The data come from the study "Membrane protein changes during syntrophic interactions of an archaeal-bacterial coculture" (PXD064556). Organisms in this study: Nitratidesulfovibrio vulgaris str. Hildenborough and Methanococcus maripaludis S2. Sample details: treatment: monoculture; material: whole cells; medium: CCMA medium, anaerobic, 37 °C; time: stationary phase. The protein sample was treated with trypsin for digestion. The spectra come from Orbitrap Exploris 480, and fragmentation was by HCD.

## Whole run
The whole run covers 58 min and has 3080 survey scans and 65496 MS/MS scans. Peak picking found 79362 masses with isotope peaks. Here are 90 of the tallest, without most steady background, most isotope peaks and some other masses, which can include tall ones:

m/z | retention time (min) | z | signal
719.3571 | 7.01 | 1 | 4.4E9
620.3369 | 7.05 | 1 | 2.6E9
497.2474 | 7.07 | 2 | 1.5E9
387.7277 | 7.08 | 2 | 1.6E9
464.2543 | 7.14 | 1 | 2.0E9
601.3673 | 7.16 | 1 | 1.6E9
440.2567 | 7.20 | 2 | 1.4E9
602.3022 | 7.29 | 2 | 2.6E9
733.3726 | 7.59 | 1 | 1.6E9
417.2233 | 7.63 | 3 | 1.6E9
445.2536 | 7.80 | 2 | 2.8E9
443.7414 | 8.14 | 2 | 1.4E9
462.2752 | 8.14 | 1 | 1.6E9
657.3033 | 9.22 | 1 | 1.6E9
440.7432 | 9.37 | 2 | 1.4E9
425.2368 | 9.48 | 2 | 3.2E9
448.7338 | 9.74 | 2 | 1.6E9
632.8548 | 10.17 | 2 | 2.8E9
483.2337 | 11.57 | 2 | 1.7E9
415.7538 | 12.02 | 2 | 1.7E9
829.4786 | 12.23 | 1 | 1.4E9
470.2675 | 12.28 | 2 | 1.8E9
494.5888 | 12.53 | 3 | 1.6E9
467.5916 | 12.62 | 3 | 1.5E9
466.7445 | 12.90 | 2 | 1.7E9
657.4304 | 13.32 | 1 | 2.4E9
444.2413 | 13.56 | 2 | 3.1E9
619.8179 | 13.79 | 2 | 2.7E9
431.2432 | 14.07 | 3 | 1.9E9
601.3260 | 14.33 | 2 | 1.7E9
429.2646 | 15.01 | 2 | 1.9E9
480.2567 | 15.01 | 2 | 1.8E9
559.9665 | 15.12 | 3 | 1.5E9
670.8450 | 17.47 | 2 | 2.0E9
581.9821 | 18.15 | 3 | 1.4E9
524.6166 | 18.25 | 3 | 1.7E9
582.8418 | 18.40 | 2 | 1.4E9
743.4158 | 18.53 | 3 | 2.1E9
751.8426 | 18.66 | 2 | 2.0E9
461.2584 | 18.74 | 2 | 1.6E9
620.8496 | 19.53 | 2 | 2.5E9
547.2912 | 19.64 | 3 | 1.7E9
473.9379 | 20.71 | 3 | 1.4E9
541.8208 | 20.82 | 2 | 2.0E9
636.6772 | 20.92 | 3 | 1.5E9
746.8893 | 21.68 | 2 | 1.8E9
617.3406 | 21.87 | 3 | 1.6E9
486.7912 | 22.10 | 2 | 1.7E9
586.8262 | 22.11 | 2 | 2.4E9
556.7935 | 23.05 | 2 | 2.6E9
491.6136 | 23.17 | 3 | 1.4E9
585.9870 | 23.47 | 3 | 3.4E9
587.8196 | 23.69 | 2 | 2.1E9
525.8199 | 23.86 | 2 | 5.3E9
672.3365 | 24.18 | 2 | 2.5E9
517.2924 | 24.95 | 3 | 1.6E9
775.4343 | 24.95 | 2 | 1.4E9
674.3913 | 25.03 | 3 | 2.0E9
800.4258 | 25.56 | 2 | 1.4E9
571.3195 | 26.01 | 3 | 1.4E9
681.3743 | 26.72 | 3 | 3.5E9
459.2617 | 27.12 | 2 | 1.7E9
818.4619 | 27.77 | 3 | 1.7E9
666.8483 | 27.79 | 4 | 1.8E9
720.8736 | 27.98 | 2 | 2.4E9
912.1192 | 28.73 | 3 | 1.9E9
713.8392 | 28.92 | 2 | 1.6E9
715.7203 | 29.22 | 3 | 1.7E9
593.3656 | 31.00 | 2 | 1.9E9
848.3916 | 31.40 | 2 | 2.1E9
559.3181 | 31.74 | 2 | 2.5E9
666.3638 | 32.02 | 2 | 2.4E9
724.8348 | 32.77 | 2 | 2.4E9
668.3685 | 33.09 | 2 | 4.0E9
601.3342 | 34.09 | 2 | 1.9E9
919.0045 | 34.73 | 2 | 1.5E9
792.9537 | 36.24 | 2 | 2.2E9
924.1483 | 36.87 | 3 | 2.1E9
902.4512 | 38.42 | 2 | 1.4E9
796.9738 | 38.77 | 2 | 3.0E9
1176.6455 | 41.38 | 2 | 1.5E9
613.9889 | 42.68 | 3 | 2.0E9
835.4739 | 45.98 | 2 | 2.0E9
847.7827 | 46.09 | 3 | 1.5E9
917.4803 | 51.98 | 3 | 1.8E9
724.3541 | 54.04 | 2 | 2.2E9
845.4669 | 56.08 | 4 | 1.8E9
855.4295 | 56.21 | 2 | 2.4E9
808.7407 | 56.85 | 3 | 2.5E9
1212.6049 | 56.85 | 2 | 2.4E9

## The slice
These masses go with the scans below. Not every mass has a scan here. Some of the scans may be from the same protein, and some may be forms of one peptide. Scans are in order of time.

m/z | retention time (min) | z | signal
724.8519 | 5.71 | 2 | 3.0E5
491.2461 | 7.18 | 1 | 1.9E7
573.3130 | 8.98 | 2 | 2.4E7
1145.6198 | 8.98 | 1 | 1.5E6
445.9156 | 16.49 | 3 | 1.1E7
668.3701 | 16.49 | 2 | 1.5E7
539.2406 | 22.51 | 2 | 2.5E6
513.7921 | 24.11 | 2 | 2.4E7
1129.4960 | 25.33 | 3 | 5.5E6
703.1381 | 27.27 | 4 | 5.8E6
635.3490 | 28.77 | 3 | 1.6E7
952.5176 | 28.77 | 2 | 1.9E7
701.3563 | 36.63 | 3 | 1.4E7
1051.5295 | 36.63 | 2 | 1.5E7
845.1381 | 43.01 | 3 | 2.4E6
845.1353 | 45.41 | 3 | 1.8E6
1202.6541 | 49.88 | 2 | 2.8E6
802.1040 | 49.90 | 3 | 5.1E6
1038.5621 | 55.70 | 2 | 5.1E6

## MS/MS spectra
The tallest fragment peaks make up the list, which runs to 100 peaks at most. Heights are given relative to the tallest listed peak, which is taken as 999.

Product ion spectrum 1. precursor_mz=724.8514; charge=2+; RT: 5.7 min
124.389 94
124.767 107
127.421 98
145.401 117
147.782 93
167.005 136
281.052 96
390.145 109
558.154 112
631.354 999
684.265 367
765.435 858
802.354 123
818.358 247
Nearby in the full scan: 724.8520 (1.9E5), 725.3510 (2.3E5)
Candidates, best first: unknown

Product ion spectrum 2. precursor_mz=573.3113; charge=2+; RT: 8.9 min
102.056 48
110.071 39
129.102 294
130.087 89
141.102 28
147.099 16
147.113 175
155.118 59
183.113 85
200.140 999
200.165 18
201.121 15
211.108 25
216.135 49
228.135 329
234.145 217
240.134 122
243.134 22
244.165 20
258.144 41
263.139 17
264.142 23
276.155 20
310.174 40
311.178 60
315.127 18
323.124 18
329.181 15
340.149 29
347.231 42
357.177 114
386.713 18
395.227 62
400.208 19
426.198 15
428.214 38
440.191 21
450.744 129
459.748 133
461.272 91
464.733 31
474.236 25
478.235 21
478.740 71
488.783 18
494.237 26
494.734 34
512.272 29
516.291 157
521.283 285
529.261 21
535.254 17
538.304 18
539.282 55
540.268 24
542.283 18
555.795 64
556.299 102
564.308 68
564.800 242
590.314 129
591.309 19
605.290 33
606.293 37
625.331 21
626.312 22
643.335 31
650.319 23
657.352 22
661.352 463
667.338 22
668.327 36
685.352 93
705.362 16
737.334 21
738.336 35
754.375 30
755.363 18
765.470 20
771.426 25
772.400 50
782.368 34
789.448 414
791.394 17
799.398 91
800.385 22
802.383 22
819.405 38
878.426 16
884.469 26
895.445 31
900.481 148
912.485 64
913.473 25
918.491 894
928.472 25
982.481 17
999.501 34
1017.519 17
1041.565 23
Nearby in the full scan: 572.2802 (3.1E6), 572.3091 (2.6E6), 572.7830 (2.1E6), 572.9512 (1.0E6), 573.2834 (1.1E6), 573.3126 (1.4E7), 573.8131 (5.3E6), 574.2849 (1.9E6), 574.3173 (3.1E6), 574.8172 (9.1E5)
Candidates, best first:
#1 NIEKAENLSK, probability 99%
Protein: Shikimate dehydrogenase (NADP(+)) (aroE, Q6LYQ2)
Marked peaks:
ion	m/z
y1	147.11
y2	234.15
y3	347.23
y4	461.27
y5	590.31
y6	661.35
y7	789.45
y7^2	395.23
y8	918.49
y8^2	459.75
y9^2	516.29
b2	228.14
b3	357.18
b6	685.35
b7	799.40
b8	912.49
b9	999.50
y1-H2O	129.10
y1-NH3	130.09
y2-H2O	216.14
y6-H2O	643.34
y7-NH3^2	386.71
y8-H2O	900.48
y8-H2O^2	450.74
b2-NH3	211.11
b3-NH3	340.15
b5-H2O	538.30
b5-NH3	539.28
b6-H2O	667.34
b6-NH3	668.33
b7-NH3	782.37
b8-NH3	895.45
b9-NH3	982.48
a2	200.14
a3	329.18
precursor-H2O^2	564.31
precursor-NH3^2	564.80
int EK-H2O	240.13
int IE	243.13
int EK	258.14
int AENL	428.21
E immonium	102.06

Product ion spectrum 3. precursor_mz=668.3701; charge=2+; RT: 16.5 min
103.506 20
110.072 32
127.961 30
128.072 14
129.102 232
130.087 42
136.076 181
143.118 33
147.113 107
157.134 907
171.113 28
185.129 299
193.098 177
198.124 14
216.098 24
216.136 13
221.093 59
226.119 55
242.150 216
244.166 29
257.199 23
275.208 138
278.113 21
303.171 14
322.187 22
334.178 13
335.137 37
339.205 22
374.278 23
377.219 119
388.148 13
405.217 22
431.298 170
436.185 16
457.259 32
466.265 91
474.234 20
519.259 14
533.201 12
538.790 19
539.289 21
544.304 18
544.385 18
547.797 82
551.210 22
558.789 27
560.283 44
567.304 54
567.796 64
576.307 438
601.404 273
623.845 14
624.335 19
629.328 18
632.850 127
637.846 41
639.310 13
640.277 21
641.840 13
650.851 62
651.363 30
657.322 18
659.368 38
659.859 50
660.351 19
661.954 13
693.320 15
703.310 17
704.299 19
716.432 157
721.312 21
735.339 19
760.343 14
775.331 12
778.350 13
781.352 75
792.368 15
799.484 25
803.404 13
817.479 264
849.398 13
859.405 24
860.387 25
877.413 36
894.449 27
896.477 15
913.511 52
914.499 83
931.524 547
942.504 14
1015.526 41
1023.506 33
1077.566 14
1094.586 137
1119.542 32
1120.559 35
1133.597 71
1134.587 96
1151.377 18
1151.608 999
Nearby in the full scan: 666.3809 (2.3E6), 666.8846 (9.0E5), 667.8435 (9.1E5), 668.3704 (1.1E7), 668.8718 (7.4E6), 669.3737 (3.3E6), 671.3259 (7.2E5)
Candidates, best first:
#1 AIGYNTDGIGVKK, probability 99%
Protein: Shikimate dehydrogenase (NADP(+)) (aroE, Q6LYQ2)
Marked peaks:
ion	m/z
y1	147.11
y2	275.21
y3	374.28
y4	431.30
y5	544.39
y6	601.40
y7	716.43
y8	817.48
y9	931.52
y9^2	466.27
y10	1094.59
y10^2	547.80
y11	1151.61
y11^2	576.31
y12^2	632.85
b2	185.13
b3	242.15
b4	405.22
b5	519.26
b7	735.34
y1-H2O	129.10
y1-NH3	130.09
y2-H2O	257.20
y9-H2O	913.51
y9-NH3	914.50
y9-H2O^2	457.26
y10-NH3	1077.57
y10-H2O^2	538.79
y10-NH3^2	539.29
y11-H2O	1133.60
y11-NH3	1134.59
y11-H2O^2	567.30
y11-NH3^2	567.80
y12-H2O^2	623.85
y12-NH3^2	624.34
b8-NH3	775.33
a2	157.13
a4	377.22
precursor-H2O^2	659.37
precursor-NH3^2	659.86
int IG-CO	143.12
int IG	171.11
int GY-CO	193.10
int NT	216.10
int GY	221.09
int YN	278.11
int IGY	334.18
int GYN	335.14
int NTDG	388.15
int GYNT	436.19
Y immonium	136.08

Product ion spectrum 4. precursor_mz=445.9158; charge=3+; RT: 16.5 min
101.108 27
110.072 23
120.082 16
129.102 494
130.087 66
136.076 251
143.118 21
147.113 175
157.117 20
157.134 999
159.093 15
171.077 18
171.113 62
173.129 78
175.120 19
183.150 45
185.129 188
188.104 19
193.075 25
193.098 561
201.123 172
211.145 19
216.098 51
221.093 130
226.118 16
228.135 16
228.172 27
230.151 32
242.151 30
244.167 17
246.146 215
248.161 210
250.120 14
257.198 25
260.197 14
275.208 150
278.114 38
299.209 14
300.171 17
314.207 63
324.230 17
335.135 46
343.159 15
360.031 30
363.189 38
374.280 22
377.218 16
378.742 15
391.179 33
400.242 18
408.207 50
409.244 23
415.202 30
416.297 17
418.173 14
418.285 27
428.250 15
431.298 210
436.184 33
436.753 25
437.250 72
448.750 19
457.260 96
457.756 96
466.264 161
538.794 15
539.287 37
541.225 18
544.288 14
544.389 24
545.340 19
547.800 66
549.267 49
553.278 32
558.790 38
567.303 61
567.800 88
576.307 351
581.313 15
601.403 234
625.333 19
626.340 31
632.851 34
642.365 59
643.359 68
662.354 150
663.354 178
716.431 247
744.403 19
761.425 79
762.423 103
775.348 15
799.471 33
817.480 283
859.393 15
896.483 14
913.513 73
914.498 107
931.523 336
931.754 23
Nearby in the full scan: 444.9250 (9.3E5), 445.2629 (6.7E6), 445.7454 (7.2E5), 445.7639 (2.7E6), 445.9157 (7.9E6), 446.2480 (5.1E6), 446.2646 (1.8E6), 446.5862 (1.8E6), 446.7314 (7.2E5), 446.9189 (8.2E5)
Same neutral mass as scan 3, in a different charge state and at about the same time. Recurring here: scan 3's y6, y7, y8, y9, y9^2, y10^2, y11^2 and y12^2.
Candidates, best first:
#1 AIGYNTDGIGVKK, probability 99%
Protein: Shikimate dehydrogenase (NADP(+)) (aroE, Q6LYQ2)
Marked peaks:
ion	m/z
y1	147.11
y2	275.21
y3	374.28
y4	431.30
y5	544.39
y6	601.40
y7	716.43
y8	817.48
y8^2	409.24
y9	931.52
y9^2	466.26
y10^2	547.80
y11^2	576.31
y12^2	632.85
b2	185.13
b3	242.15
y1-H2O	129.10
y1-NH3	130.09
y2-H2O	257.20
y8-H2O	799.47
y8-H2O^2	400.24
y9-H2O	913.51
y9-NH3	914.50
y9-H2O^2	457.26
y9-NH3^2	457.76
y10-H2O^2	538.79
y10-NH3^2	539.29
y11-H2O^2	567.30
y11-NH3^2	567.80
a2	157.13
int IG-CO	143.12
int IG	171.11
int NT-CO	188.10
int GY-CO	193.10
int NT	216.10
int GY	221.09
int GIG	228.14
int YN-CO	250.12
int YN	278.11
int GYN	335.14
int DGIG	343.16
int GYNT	436.18
K immonium	101.11
Y immonium	136.08
Probable co-eluting peptide: KVLWDTK/2 at m/z 445.26, with b2 228.17, y2 248.16, y3 363.19, y4 549.27, b5 642.37, y5 662.35, y6 761.43

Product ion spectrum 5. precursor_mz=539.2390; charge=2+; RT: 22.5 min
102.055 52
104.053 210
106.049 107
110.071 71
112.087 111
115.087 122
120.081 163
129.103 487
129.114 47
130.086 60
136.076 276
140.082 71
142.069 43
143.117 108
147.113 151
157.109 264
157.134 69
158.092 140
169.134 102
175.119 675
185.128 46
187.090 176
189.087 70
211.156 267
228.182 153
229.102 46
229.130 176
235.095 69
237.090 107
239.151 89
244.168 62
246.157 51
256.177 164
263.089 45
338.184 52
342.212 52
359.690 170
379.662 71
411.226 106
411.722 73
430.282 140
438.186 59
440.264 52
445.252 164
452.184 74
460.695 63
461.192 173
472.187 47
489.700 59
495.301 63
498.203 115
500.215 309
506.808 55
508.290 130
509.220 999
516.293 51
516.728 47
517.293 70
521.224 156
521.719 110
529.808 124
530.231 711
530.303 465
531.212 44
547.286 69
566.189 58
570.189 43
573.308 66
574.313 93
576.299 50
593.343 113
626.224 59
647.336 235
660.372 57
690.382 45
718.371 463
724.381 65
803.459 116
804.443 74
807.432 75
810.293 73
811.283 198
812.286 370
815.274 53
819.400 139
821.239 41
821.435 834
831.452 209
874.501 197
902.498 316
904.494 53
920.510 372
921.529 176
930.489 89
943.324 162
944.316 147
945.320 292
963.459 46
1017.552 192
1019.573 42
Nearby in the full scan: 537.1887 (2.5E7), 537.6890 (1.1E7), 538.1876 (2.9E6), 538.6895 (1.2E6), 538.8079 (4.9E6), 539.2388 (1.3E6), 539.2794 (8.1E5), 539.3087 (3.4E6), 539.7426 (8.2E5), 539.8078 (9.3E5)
Candidates, best first: no confident match
A peptide near this m/z would explain some peaks: RVPM[+15.9949]FAIAR/2 at m/z 538.81, with y1 175.12, y2 246.16, b2 256.18, b5 647.34, b6 718.37, y6 724.38, y7 821.44, b7 831.45

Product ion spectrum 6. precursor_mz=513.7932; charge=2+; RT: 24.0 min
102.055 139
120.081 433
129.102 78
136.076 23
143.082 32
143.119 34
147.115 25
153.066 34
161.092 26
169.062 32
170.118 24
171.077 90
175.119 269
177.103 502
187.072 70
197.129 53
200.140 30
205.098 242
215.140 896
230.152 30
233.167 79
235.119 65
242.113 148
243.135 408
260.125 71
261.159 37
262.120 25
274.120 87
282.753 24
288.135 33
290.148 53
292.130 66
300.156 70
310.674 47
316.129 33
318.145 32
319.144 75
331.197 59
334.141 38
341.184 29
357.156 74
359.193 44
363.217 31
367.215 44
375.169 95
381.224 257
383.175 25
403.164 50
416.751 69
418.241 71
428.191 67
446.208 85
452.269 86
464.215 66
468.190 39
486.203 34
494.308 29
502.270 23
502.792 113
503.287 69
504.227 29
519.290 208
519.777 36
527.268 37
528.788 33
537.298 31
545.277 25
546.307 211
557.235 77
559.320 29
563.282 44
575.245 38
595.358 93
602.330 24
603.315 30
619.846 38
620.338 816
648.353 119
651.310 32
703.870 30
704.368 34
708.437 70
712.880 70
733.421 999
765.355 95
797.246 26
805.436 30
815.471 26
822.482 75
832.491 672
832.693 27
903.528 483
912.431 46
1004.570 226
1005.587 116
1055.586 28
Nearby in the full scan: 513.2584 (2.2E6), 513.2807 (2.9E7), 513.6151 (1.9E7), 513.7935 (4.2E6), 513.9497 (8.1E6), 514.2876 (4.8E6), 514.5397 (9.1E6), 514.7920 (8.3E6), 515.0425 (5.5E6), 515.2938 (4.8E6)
Candidates, best first:
#1 GFNITIPHK, probability 99%
Protein: Shikimate dehydrogenase (NADP(+)) (aroE, Q6LYQ2)
Marked peaks:
ion	m/z
y1	147.12
y3	381.22
y4	494.31
y5	595.36
y6	708.44
y7	822.48
b2	205.10
b3	319.14
y1-H2O	129.10
y3-H2O	363.22
a2	177.10
F immonium	120.08
Probable co-eluting peptide: LEGFSTAVITTKDR/3 at m/z 513.28, with y1 175.12, b2 243.14, y2 290.15, b3 300.16, y3 418.24, y4 519.29, y5 620.34, y6 733.42, y7 832.49, y8 903.53, y9 1004.57

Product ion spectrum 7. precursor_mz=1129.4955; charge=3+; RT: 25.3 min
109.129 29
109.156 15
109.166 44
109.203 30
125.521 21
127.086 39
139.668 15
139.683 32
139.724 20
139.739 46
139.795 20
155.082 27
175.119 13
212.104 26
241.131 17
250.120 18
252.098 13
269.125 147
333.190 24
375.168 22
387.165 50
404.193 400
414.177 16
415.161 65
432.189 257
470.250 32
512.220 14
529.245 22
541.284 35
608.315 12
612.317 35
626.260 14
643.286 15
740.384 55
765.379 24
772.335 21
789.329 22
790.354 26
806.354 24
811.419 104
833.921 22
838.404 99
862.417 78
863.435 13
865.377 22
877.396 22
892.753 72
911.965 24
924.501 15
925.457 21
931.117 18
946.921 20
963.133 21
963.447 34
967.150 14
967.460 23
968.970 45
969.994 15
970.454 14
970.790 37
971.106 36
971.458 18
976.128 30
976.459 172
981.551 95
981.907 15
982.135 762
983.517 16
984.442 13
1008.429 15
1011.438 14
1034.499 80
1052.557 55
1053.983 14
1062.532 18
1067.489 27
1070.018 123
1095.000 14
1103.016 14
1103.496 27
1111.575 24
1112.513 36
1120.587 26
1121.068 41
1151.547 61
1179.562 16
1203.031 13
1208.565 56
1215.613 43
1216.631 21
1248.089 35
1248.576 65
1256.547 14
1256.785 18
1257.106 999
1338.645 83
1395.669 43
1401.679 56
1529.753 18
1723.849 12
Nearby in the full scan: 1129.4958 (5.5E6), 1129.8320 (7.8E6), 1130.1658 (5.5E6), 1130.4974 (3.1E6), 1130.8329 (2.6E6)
Candidates, best first: no reliable match

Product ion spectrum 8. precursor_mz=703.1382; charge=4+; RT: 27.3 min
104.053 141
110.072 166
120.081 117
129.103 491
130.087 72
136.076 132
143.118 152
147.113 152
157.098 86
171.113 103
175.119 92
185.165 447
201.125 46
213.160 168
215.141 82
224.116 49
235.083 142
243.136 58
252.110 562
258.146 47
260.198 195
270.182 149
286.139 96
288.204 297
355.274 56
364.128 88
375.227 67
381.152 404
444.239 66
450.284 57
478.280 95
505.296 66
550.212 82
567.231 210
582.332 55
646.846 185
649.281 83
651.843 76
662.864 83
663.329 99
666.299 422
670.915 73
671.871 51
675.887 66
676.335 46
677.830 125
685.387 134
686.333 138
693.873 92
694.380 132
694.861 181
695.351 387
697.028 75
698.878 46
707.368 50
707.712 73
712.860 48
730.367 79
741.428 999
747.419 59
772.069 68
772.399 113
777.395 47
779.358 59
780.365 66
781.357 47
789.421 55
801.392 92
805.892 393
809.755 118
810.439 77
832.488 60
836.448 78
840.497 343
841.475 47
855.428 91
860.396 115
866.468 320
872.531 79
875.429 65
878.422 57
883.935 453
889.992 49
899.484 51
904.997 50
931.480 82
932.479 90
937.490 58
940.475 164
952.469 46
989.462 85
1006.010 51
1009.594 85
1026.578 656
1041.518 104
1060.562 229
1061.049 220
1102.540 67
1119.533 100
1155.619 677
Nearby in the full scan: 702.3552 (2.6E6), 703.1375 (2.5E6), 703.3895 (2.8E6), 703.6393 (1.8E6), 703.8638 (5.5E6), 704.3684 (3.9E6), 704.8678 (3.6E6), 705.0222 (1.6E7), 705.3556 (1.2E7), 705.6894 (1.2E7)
Candidates, best first:
#1 LVGLIGHPVDHSFSPIMHNAAIKDLK, probability 50%
#2 LVGLIGHPVDHSFSPLMHNAAIKDLK, probability 50%
Mass alone cannot separate the I and L versions.
Protein: Shikimate dehydrogenase (NADP(+)) (aroE, Q6LYQ2)
Marked peaks, assuming the first:
ion	m/z
y1	147.11
y2	260.20
y3	375.23
y8	872.53
y9	1009.59
y9^2	505.30
y12^2	675.89
y15^2	836.45
y19^2	1060.56
y19^3	707.37
y21^3	772.07
y22^3	809.76
y24^3	866.47
y25^3	899.48
b2	213.16
b3	270.18
y1-H2O	129.10
y1-NH3	130.09
a2	185.17
precursor-NH3^4	698.88
M immonium	104.05
H immonium	110.07
F immonium	120.08
y21^3+i	772.40

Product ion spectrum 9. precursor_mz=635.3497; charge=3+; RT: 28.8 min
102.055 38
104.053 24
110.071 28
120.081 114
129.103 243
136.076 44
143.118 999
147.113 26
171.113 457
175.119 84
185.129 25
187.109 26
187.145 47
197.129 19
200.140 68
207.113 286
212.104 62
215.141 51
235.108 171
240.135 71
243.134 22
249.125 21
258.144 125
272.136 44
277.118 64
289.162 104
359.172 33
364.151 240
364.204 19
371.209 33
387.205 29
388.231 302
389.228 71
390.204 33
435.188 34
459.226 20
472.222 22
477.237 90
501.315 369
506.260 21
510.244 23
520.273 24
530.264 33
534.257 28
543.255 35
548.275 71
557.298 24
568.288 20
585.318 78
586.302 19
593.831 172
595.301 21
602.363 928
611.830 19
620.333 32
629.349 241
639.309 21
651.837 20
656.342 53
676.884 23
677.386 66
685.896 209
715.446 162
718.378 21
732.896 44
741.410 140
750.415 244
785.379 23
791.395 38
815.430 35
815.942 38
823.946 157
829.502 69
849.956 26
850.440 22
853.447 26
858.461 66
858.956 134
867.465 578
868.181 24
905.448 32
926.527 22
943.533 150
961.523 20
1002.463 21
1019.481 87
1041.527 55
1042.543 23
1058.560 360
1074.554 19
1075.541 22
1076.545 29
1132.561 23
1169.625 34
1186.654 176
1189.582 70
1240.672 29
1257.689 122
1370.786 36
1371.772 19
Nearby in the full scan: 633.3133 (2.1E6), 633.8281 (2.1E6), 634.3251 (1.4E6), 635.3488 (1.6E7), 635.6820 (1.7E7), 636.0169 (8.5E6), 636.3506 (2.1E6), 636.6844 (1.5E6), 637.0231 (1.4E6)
Candidates, best first:
#1 AVSFELAKDNNLTIVNR, probability 99%
Protein: Shikimate dehydrogenase (NADP(+)) (aroE, Q6LYQ2)
Marked peaks:
ion	m/z
y1	175.12
y2	289.16
y3	388.23
y4	501.32
y5	602.36
y6	715.45
y8	943.53
y9	1058.56
y10	1186.65
y10^2	593.83
y11	1257.69
y11^2	629.35
y12	1370.79
y12^2	685.90
y13^2	750.42
y14^2	823.95
y15^2	867.47
b2	171.11
b3	258.14
b5	534.26
b7	718.38
b10	1075.54
b11	1189.58
b11^2	595.30
b12^2	651.84
y2-NH3	272.14
y3-NH3	371.21
y9-NH3	1041.53
y10-NH3	1169.63
y10-NH3^2	585.32
y11-NH3	1240.67
y12-H2O^2	676.88
y12-NH3^2	677.39
y13-H2O^2	741.41
y14-NH3^2	815.43
y15-H2O^2	858.46
y15-NH3^2	858.96
b3-H2O	240.14
b4-H2O	387.21
a2	143.12
a5	506.26
int LA	185.13
int VS	187.11
int LT-CO	187.15
int LT-H2O	197.13
int AK	200.14
int SF-CO	207.11
int LT	215.14
int SF	235.11
int EL	243.13
int FE-CO	249.13
int FE	277.12
int SFE	364.15
int FEL	390.20
int SFEL	477.24
E immonium	102.06
F immonium	120.08
b10+i	1076.55

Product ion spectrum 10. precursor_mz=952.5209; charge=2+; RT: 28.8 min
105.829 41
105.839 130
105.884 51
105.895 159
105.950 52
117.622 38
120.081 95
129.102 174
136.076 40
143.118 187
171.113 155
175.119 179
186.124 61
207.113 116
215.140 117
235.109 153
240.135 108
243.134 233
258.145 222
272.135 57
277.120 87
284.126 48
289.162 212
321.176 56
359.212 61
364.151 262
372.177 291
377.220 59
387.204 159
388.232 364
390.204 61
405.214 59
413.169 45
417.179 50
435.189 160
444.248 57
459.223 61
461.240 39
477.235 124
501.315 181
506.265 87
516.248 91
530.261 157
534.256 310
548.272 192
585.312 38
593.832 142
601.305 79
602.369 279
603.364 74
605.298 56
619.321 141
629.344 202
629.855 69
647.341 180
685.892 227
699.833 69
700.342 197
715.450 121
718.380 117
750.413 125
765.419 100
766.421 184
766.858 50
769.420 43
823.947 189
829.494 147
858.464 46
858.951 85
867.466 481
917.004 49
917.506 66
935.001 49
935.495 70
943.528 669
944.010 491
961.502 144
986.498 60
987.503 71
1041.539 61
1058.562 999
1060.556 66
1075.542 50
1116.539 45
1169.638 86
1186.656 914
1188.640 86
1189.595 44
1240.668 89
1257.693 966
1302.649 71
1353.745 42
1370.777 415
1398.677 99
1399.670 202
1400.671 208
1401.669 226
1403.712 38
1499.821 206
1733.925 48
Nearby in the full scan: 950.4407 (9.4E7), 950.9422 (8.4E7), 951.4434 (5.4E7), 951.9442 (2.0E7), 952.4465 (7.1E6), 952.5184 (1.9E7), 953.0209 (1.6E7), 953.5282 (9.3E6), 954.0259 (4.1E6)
The same neutral mass as scan 9, at another charge and at about the same time. The peaks in common include scan 9's y10^2, y11, y11^2, y12, y12^2, y13^2, y14^2 and y15^2.
Candidates, best first:
#1 AVSFELAKDNNLTIVNR, probability 99%
Protein: Shikimate dehydrogenase (NADP(+)) (aroE, Q6LYQ2)
Marked peaks:
ion	m/z
y1	175.12
y2	289.16
y3	388.23
y4	501.32
y5	602.37
y6	715.45
y7	829.49
y8	943.53
y9	1058.56
y10	1186.66
y10^2	593.83
y11	1257.69
y11^2	629.34
y12	1370.78
y12^2	685.89
y13	1499.82
y13^2	750.41
y14^2	823.95
y15	1733.93
y15^2	867.47
y16^2	917.00
b2	171.11
b3	258.15
b4	405.21
b5	534.26
b6	647.34
b7	718.38
b9	961.50
b10	1075.54
b11	1189.60
b13	1403.71
y2-NH3	272.14
y9-NH3	1041.54
y10-NH3	1169.64
y11-NH3	1240.67
y12-NH3	1353.75
y15-H2O^2	858.46
y15-NH3^2	858.95
b3-H2O	240.14
b4-H2O	387.20
b5-H2O	516.25
a2	143.12
a4	377.22
a5	506.27
precursor-NH3^2	944.01
int SF-CO	207.11
int LT	215.14
int SF	235.11
int EL	243.13
int FE	277.12
int SFE	364.15
int FEL	390.20
int FELA	461.24
int SFEL	477.24
F immonium	120.08
y16^2+i	917.51

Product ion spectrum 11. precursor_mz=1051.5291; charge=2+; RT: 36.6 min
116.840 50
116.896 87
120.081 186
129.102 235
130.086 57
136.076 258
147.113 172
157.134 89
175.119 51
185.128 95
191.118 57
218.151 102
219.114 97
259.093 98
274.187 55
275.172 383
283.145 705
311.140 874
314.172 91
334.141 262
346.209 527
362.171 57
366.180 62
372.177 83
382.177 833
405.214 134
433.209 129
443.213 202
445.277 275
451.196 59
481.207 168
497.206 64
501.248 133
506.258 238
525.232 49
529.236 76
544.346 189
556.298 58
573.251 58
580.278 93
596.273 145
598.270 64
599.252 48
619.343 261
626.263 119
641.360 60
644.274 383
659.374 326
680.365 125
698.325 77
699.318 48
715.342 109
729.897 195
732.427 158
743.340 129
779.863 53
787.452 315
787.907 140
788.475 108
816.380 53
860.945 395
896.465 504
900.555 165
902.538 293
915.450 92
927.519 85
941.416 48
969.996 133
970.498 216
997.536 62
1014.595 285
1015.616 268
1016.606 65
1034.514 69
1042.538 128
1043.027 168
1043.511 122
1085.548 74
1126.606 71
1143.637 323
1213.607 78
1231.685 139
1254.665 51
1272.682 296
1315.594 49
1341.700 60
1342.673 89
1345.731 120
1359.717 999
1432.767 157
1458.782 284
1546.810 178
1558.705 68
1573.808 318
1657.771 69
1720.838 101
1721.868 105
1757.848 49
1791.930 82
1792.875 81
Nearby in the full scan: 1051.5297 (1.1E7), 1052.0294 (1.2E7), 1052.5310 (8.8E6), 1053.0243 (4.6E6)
Candidates, best first:
#1 YFAFDVSEENLKDVVAGAK, probability 99%
Protein: Shikimate dehydrogenase (NADP(+)) (aroE, Q6LYQ2)
Marked peaks:
ion	m/z
y1	147.11
y2	218.15
y3	275.17
y4	346.21
y5	445.28
y6	544.35
y7	659.37
y9	900.56
y10	1014.60
y11	1143.64
y12	1272.68
y13	1359.72
y13^2	680.37
y14	1458.78
y14^2	729.90
y15	1573.81
y16^2	860.95
y17	1791.93
y17^2	896.47
y18^2	970.00
b2	311.14
b3	382.18
b5	644.27
b6	743.34
b11	1315.59
b13	1558.71
b13^2	779.86
b14	1657.77
y1-H2O	129.10
y1-NH3	130.09
y7-H2O	641.36
y11-NH3	1126.61
y12-H2O	1254.67
y13-H2O	1341.70
y13-NH3	1342.67
b5-H2O	626.26
b8-H2O	941.42
a2	283.15
a6	715.34
precursor-NH3^2	1043.03
int FA-CO	191.12
int FA	219.11
int EE	259.09
int AFD	334.14
int FDV	362.17
int FAF	366.18
int AFDV	433.21
int FAFD	481.21
F immonium	120.08
Y immonium	136.08
y18^2+i	970.50
Probable co-eluting peptide: AIEELNSNSEIGLIITTER/2 at m/z 1051.56, with y1 175.12, b2 185.13, b3 314.17, b4 443.21, y4 506.26, b5 556.30, y5 619.34, y6 732.43, y8 902.54, y9 1015.62, y11 1231.69, y12 1345.73, y13 1432.77, y14 1546.81

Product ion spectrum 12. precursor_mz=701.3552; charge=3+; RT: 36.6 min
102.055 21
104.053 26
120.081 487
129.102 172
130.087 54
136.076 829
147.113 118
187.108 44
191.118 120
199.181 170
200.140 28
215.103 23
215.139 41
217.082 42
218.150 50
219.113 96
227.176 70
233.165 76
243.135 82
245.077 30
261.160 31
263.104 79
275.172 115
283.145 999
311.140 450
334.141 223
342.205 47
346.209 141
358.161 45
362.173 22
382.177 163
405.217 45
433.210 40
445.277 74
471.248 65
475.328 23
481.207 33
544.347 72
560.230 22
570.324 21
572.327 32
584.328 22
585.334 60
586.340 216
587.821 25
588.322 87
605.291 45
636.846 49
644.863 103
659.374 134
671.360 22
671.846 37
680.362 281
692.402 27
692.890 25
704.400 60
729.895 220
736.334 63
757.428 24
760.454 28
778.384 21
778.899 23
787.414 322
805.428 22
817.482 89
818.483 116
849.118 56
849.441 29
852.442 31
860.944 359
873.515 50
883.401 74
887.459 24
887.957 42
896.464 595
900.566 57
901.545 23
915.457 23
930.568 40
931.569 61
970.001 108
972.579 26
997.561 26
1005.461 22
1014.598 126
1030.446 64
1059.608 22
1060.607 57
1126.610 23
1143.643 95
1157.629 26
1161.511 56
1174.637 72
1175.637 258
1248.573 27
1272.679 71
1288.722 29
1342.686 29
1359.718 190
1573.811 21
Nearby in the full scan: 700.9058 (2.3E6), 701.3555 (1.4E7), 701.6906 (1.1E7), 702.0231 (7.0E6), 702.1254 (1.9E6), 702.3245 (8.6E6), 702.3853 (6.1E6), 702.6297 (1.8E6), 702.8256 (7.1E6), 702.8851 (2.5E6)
Same neutral mass as scan 11, in a different charge state and at about the same time. The peaks in common include that scan's y12, y13, y13^2, y14^2, y15, y16^2, y17^2 and y18^2.
Candidates, best first:
#1 YFAFDVSEENLKDVVAGAK, probability 99%
Protein: Shikimate dehydrogenase (NADP(+)) (aroE, Q6LYQ2)
Marked peaks:
ion	m/z
y1	147.11
y2	218.15
y3	275.17
y4	346.21
y5	445.28
y6	544.35
y7	659.37
y10	1014.60
y11	1143.64
y11^2	572.33
y12	1272.68
y12^2	636.85
y13	1359.72
y13^2	680.36
y14^2	729.90
y15	1573.81
y15^2	787.41
y16^2	860.94
y17^2	896.46
y18^2	970.00
b2	311.14
b3	382.18
y1-H2O	129.10
y1-NH3	130.09
y2-H2O	200.14
y11-NH3	1126.61
y13-NH3	1342.69
y13-H2O^2	671.36
y13-NH3^2	671.85
y15-NH3^2	778.90
y17-H2O^2	887.46
y17-NH3^2	887.96
a2	283.15
int VS	187.11
int FA-CO	191.12
int DV	215.10
int SE	217.08
int FA	219.11
int FD	263.10
int AFD	334.14
int FDV	362.17
int AFDV	433.21
int FAFD	481.21
E immonium	102.06
F immonium	120.08
Y immonium	136.08
Probable co-eluting peptide: LLDELLNDLSKK/2 at m/z 700.91, with b2 227.18, b3 342.21, b4 471.25, y4 475.33, b5 584.33, y6 704.40, y7 817.48, y8 930.57, y9 1059.61, y10 1174.64

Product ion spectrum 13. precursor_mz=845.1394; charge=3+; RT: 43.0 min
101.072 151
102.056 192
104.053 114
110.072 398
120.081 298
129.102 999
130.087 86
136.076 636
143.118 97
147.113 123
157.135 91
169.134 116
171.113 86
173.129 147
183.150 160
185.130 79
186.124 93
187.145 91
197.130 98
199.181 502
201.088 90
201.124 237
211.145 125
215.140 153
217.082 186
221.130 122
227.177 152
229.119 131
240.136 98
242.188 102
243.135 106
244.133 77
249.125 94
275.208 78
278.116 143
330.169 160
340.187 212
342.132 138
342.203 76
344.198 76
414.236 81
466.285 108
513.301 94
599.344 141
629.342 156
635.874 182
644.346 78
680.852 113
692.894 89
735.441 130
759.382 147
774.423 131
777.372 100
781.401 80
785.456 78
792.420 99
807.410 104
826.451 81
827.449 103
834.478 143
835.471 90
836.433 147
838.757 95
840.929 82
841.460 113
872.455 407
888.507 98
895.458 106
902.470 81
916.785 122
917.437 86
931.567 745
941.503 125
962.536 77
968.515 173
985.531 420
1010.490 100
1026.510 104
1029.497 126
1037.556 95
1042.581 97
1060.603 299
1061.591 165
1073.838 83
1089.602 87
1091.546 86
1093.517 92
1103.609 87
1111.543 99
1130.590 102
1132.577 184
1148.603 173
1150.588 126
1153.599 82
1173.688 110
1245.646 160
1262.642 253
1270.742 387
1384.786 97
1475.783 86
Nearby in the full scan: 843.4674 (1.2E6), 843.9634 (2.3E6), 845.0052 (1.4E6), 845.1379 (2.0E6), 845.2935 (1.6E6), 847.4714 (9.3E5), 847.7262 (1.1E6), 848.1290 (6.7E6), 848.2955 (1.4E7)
Candidates, best first:
#1 KDAVVMDLIYNPLEPVFLKEAK as its M+1 isotope, probability 99%
Protein: Shikimate dehydrogenase (NADP(+)) (aroE, Q6LYQ2)
Marked peaks:
ion	m/z
y1	147.11
y6	735.44
y8	931.57
y8^2	466.29
y9	1060.60
y10	1173.69
y11	1270.74
y11^2	635.87
y12	1384.79
y12^2	692.89
y13^2	774.42
b2	244.13
b4	414.24
b5	513.30
b6	644.35
b8	872.46
b9	985.53
b10	1148.60
b11	1262.64
y1-H2O	129.10
y1-NH3	130.09
y2-NH3	201.12
y3-NH3	330.17
y9-H2O	1042.58
b9-NH3	968.52
b10-H2O	1130.59
b14-H2O^2	792.42
b15-H2O^2	840.93
int PLE	340.19
int DLI	342.20
int PVF	344.20
E immonium	102.06
M immonium	104.05
F immonium	120.08
Y immonium	136.08

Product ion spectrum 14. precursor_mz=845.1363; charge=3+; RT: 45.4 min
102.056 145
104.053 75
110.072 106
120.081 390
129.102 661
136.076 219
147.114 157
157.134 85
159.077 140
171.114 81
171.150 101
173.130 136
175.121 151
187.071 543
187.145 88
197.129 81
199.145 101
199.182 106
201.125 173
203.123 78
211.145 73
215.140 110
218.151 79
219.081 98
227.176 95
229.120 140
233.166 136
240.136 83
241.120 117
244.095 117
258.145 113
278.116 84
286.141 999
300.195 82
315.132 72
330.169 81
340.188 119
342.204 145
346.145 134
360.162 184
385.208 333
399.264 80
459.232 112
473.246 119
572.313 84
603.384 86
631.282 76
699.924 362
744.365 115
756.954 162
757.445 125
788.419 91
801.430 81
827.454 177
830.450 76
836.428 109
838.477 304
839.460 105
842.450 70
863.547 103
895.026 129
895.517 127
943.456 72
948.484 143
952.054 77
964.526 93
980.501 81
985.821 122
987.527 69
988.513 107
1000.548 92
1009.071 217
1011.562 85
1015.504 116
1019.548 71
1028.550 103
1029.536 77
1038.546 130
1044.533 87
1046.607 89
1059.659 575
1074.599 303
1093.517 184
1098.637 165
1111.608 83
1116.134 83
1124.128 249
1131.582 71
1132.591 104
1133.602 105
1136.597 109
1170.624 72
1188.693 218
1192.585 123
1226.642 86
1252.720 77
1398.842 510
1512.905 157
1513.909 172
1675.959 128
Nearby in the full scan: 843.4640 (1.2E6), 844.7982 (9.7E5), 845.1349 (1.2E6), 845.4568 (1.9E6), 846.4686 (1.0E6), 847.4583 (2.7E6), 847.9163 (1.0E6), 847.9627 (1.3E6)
Candidates, best first:
#1 DAVVMDLIYNPLEPVFLKEAKK as its M+1 isotope, probability 99%
Protein: Shikimate dehydrogenase (NADP(+)) (aroE, Q6LYQ2)
Marked peaks:
ion	m/z
y1	147.11
y5	603.38
y7	863.55
y9	1059.66
y10	1188.69
y12	1398.84
y12^2	699.92
y13	1512.91
y13^2	756.95
y14	1675.96
y14^2	838.48
y15^2	895.03
y17^2	1009.07
y18^2	1074.60
y19^2	1124.13
b2	187.07
b3	286.14
b4	385.21
b6	631.28
b7	744.37
b18^2	1029.54
y1-H2O	129.10
y17-NH3^2	1000.55
a2	159.08
a3	258.15
int AV	171.11
int VV-CO	171.15
int PV	197.13
int VV	199.15
int LI-CO	199.18
int DL-CO	201.13
int PL	211.15
int LI	227.18
int DL	229.12
int YN	278.12
int PLE	340.19
int DLI	342.20
int VMD	346.15
int MDL	360.16
int VMDL	459.23
int MDLI	473.25
E immonium	102.06
M immonium	104.05
F immonium	120.08
Y immonium	136.08
y13+i	1513.91

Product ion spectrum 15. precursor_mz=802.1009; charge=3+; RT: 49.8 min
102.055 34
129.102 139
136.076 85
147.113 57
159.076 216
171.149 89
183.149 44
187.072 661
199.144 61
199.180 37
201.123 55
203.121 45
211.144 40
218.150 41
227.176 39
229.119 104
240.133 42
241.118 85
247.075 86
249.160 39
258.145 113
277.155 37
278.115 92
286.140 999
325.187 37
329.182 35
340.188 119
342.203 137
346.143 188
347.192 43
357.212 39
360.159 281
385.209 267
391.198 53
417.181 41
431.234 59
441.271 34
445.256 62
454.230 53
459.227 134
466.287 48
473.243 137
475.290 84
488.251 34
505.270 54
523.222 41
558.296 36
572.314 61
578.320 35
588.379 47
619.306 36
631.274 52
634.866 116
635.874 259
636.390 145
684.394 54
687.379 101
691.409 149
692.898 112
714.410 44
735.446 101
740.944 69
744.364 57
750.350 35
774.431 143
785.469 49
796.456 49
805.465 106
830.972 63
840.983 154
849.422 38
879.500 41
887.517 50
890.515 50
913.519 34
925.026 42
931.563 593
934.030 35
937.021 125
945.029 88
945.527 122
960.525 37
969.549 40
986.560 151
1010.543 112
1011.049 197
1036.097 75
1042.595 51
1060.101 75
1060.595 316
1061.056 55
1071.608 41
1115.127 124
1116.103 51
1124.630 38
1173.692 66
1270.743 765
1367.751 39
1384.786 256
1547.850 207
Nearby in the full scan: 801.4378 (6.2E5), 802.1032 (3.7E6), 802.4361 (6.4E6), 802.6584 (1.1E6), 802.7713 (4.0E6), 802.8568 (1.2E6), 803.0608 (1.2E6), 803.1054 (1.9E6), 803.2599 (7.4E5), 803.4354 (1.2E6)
Candidates, best first:
#1 DAVVMDLIYNPLEPVFLKEAK, probability 99%
Protein: Shikimate dehydrogenase (NADP(+)) (aroE, Q6LYQ2)
Marked peaks:
ion	m/z
y1	147.11
y2	218.15
y3	347.19
y4	475.29
y5	588.38
y6	735.45
y8	931.56
y8^2	466.29
y9	1060.60
y10	1173.69
y11	1270.74
y11^2	635.87
y12	1384.79
y12^2	692.90
y13	1547.85
y13^2	774.43
y14^2	830.97
y15^2	887.52
y16^2	945.03
y17^2	1010.54
b2	187.07
b3	286.14
b4	385.21
b6	631.27
b7	744.36
y1-H2O	129.10
y2-NH3	201.12
y3-H2O	329.18
y9-H2O	1042.60
y12-NH3	1367.75
y12-NH3^2	684.39
a2	159.08
a3	258.15
a4	357.21
int VV-CO	171.15
int PL-CO	183.15
int VV	199.14
int LI-CO	199.18
int PL	211.14
int LI	227.18
int DL	229.12
int MD	247.08
int IY-CO	249.16
int IY	277.16
int YN	278.12
int NPL	325.19
int PLE	340.19
int DLI	342.20
int VMD	346.14
int MDL	360.16
int IYN	391.20
int NPLE	454.23
int VMDL	459.23
int MDLI	473.24
int IYNP	488.25
int DLIY	505.27
E immonium	102.06
Y immonium	136.08
y16^2+i	945.53
y17^2+i	1011.05

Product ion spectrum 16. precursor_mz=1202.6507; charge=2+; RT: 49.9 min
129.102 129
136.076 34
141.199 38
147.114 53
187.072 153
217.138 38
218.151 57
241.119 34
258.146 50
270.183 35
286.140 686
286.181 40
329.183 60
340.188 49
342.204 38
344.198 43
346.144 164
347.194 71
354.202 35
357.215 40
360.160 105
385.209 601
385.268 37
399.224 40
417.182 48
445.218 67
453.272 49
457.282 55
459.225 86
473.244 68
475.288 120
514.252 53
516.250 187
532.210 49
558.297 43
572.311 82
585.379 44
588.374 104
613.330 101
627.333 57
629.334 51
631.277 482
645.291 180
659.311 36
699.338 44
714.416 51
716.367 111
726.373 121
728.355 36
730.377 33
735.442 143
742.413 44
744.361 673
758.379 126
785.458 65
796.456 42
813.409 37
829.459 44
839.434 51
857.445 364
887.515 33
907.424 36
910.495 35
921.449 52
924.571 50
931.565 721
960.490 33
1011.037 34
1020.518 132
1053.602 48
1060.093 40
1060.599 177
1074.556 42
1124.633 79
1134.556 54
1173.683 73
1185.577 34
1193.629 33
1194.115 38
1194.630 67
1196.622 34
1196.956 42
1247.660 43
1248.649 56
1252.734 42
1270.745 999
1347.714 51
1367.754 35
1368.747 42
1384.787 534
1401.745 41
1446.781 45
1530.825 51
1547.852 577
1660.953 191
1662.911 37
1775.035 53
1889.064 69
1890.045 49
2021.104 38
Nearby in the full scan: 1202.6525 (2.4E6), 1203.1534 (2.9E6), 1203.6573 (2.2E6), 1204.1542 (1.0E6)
The same neutral mass as scan 15, at another charge and at about the same time. Recurring here: that scan's y6, y8, y9, y10, y11, y12, y13 and y15^2.
Candidates, best first:
#1 DAVVMDLIYNPLEPVFLKEAK, probability 99%
Protein: Shikimate dehydrogenase (NADP(+)) (aroE, Q6LYQ2)
Marked peaks:
ion	m/z
y1	147.11
y2	218.15
y3	347.19
y4	475.29
y5	588.37
y6	735.44
y8	931.57
y9	1060.60
y10	1173.68
y11	1270.75
y12	1384.79
y13	1547.85
y15^2	887.52
y16	1889.06
b2	187.07
b3	286.14
b4	385.21
b5	516.25
b6	631.28
b7	744.36
b8	857.45
b9	1020.52
b10	1134.56
y1-H2O	129.10
y3-H2O	329.18
y4-H2O	457.28
y11-H2O	1252.73
y12-NH3	1367.75
y13-NH3	1530.83
b8-H2O	839.43
a3	258.15
a4	357.22
a7	716.37
int AVV	270.18
int PLE	340.19
int DLI	342.20
int PVF	344.20
int VMD	346.14
int MDL	360.16
int VMDL	459.23
int MDLI	473.24
int PVFLK	585.38
int PVFLKE	714.42
Y immonium	136.08
y12-NH3+i	1368.75

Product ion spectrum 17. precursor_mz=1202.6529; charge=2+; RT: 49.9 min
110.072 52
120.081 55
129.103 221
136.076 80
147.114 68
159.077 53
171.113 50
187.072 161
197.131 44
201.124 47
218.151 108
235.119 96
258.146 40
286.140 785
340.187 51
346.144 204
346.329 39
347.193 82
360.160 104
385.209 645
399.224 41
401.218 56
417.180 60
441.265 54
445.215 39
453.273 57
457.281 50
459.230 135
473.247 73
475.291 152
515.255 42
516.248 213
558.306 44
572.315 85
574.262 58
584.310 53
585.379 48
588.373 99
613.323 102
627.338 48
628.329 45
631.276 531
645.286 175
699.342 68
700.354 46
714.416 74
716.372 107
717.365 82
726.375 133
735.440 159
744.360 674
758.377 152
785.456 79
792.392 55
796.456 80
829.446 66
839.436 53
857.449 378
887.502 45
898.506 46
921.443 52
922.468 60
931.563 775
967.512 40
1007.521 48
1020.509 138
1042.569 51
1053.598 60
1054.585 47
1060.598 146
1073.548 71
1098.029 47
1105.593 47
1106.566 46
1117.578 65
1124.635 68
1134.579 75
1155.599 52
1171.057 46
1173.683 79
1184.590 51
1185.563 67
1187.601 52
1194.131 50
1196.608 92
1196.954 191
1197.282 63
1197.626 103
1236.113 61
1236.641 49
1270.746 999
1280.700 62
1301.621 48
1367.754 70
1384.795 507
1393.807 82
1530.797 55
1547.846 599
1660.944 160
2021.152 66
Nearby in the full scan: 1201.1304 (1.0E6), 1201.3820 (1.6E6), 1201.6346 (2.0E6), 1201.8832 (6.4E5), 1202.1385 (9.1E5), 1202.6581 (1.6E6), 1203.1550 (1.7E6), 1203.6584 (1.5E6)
Same precursor as scan 16 and at about the same time. Recurring here: that scan's y6, y8, y9, y10, y11, y12, y13 and y15^2.
Candidates, best first:
#1 DAVVMDLIYNPLEPVFLKEAK, probability 99%
Protein: Shikimate dehydrogenase (NADP(+)) (aroE, Q6LYQ2)
Marked peaks:
ion	m/z
y1	147.11
y2	218.15
y3	347.19
y4	475.29
y5	588.37
y6	735.44
y8	931.56
y9	1060.60
y10	1173.68
y11	1270.75
y12	1384.80
y13	1547.85
y14	1660.94
y15^2	887.50
b2	187.07
b3	286.14
b4	385.21
b5	516.25
b6	631.28
b7	744.36
b8	857.45
b9	1020.51
y1-H2O	129.10
y2-NH3	201.12
y4-H2O	457.28
y12-NH3	1367.75
b8-H2O	839.44
a2	159.08
a3	258.15
a8	829.45
precursor-NH3^2	1194.13
int AV	171.11
int PLE	340.19
int VMD	346.14
int MDL	360.16
int VVMD	445.22
int VMDL	459.23
int MDLI	473.25
int PVFLK	585.38
int PVFLKE	714.42
F immonium	120.08
Y immonium	136.08

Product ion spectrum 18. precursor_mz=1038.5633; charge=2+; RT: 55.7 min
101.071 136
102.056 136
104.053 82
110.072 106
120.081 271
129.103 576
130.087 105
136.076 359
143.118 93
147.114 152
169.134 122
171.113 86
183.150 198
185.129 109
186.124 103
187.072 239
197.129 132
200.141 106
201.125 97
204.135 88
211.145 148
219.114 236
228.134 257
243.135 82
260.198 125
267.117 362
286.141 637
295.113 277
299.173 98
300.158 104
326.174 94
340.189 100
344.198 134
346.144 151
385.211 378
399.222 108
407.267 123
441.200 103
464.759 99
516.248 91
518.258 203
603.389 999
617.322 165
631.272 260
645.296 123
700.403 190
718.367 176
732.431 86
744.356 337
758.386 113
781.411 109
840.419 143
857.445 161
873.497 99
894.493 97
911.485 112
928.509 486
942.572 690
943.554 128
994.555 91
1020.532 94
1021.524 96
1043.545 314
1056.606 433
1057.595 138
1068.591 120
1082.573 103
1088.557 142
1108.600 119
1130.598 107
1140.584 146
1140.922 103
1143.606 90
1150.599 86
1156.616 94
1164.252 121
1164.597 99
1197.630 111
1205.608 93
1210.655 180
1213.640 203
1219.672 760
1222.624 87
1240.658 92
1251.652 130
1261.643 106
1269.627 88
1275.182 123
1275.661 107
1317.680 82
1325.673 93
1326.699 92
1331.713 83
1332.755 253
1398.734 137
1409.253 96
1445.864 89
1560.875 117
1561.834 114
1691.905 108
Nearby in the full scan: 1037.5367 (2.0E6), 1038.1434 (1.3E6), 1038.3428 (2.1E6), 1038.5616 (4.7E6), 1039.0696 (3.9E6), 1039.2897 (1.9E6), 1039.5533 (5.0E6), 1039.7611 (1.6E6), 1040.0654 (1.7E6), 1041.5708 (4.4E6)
Against scan 15, the neutral mass is about 328.17 Da lighter. The peaks in common include scan 15's b2, b3, b4, b6, b7 and y1. Moved by the same mass: that scan's y6 to 407.27 (y3 here), y8 to 603.39 (y5 here), y9 to 732.43 (y6 here), y11 to 942.57 (y8 here), y12 to 1056.61 (y9 here).
Candidates, best first:
#1 DAVVMDLIYNPLEPVFLK, probability 95%
Protein: Shikimate dehydrogenase (NADP(+)) (aroE, Q6LYQ2)
Marked peaks:
ion	m/z
y1	147.11
y2	260.20
y3	407.27
y5	603.39
y6	732.43
y8	942.57
y9	1056.61
y10	1219.67
y11	1332.76
y12	1445.86
y13	1560.88
y14	1691.91
b2	187.07
b3	286.14
b4	385.21
b5	516.25
b6	631.27
b7	744.36
b8	857.45
y1-H2O	129.10
y1-NH3	130.09
b12-H2O	1326.70
int EPV	326.17
int PLE	340.19
int PVF	344.20
int VMD	346.14
E immonium	102.06
M immonium	104.05
F immonium	120.08
Y immonium	136.08

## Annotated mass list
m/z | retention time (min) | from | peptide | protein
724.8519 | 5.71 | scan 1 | unassigned | -
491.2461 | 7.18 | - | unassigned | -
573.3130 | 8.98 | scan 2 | NIEKAENLSK | aroE
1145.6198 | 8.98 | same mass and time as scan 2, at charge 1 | NIEKAENLSK | aroE
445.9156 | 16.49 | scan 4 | AIGYNTDGIGVKK | aroE
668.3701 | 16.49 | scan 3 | AIGYNTDGIGVKK | aroE
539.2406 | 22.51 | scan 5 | unassigned | -
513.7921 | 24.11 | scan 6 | GFNITIPHK | aroE
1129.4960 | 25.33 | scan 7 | unassigned | -
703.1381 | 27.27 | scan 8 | LVGLIGHPVDHSFSPIMHNAAIKDLK (I or L uncertain) | aroE
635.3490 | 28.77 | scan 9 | AVSFELAKDNNLTIVNR | aroE
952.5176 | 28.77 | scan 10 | AVSFELAKDNNLTIVNR | aroE
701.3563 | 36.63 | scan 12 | YFAFDVSEENLKDVVAGAK | aroE
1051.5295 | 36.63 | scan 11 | YFAFDVSEENLKDVVAGAK | aroE
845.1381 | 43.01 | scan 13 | KDAVVMDLIYNPLEPVFLKEAK as its M+1 isotope | aroE
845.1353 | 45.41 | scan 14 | DAVVMDLIYNPLEPVFLKEAKK as its M+1 isotope | aroE
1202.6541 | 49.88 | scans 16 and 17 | DAVVMDLIYNPLEPVFLKEAK | aroE
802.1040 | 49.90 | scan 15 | DAVVMDLIYNPLEPVFLKEAK | aroE
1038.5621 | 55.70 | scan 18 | DAVVMDLIYNPLEPVFLK | aroE

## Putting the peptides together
- Scans 2, 3, 4, 6, 8, 9, 10, 11, 12, 13, 14, 15, 16, 17 and 18: 10 peptides of Shikimate dehydrogenase (NADP(+)) (aroE, Q6LYQ2). These scans cover residues 8-33, 38-56, 62-70, 100-112, 137-163 and 215-237 of its 278 residues.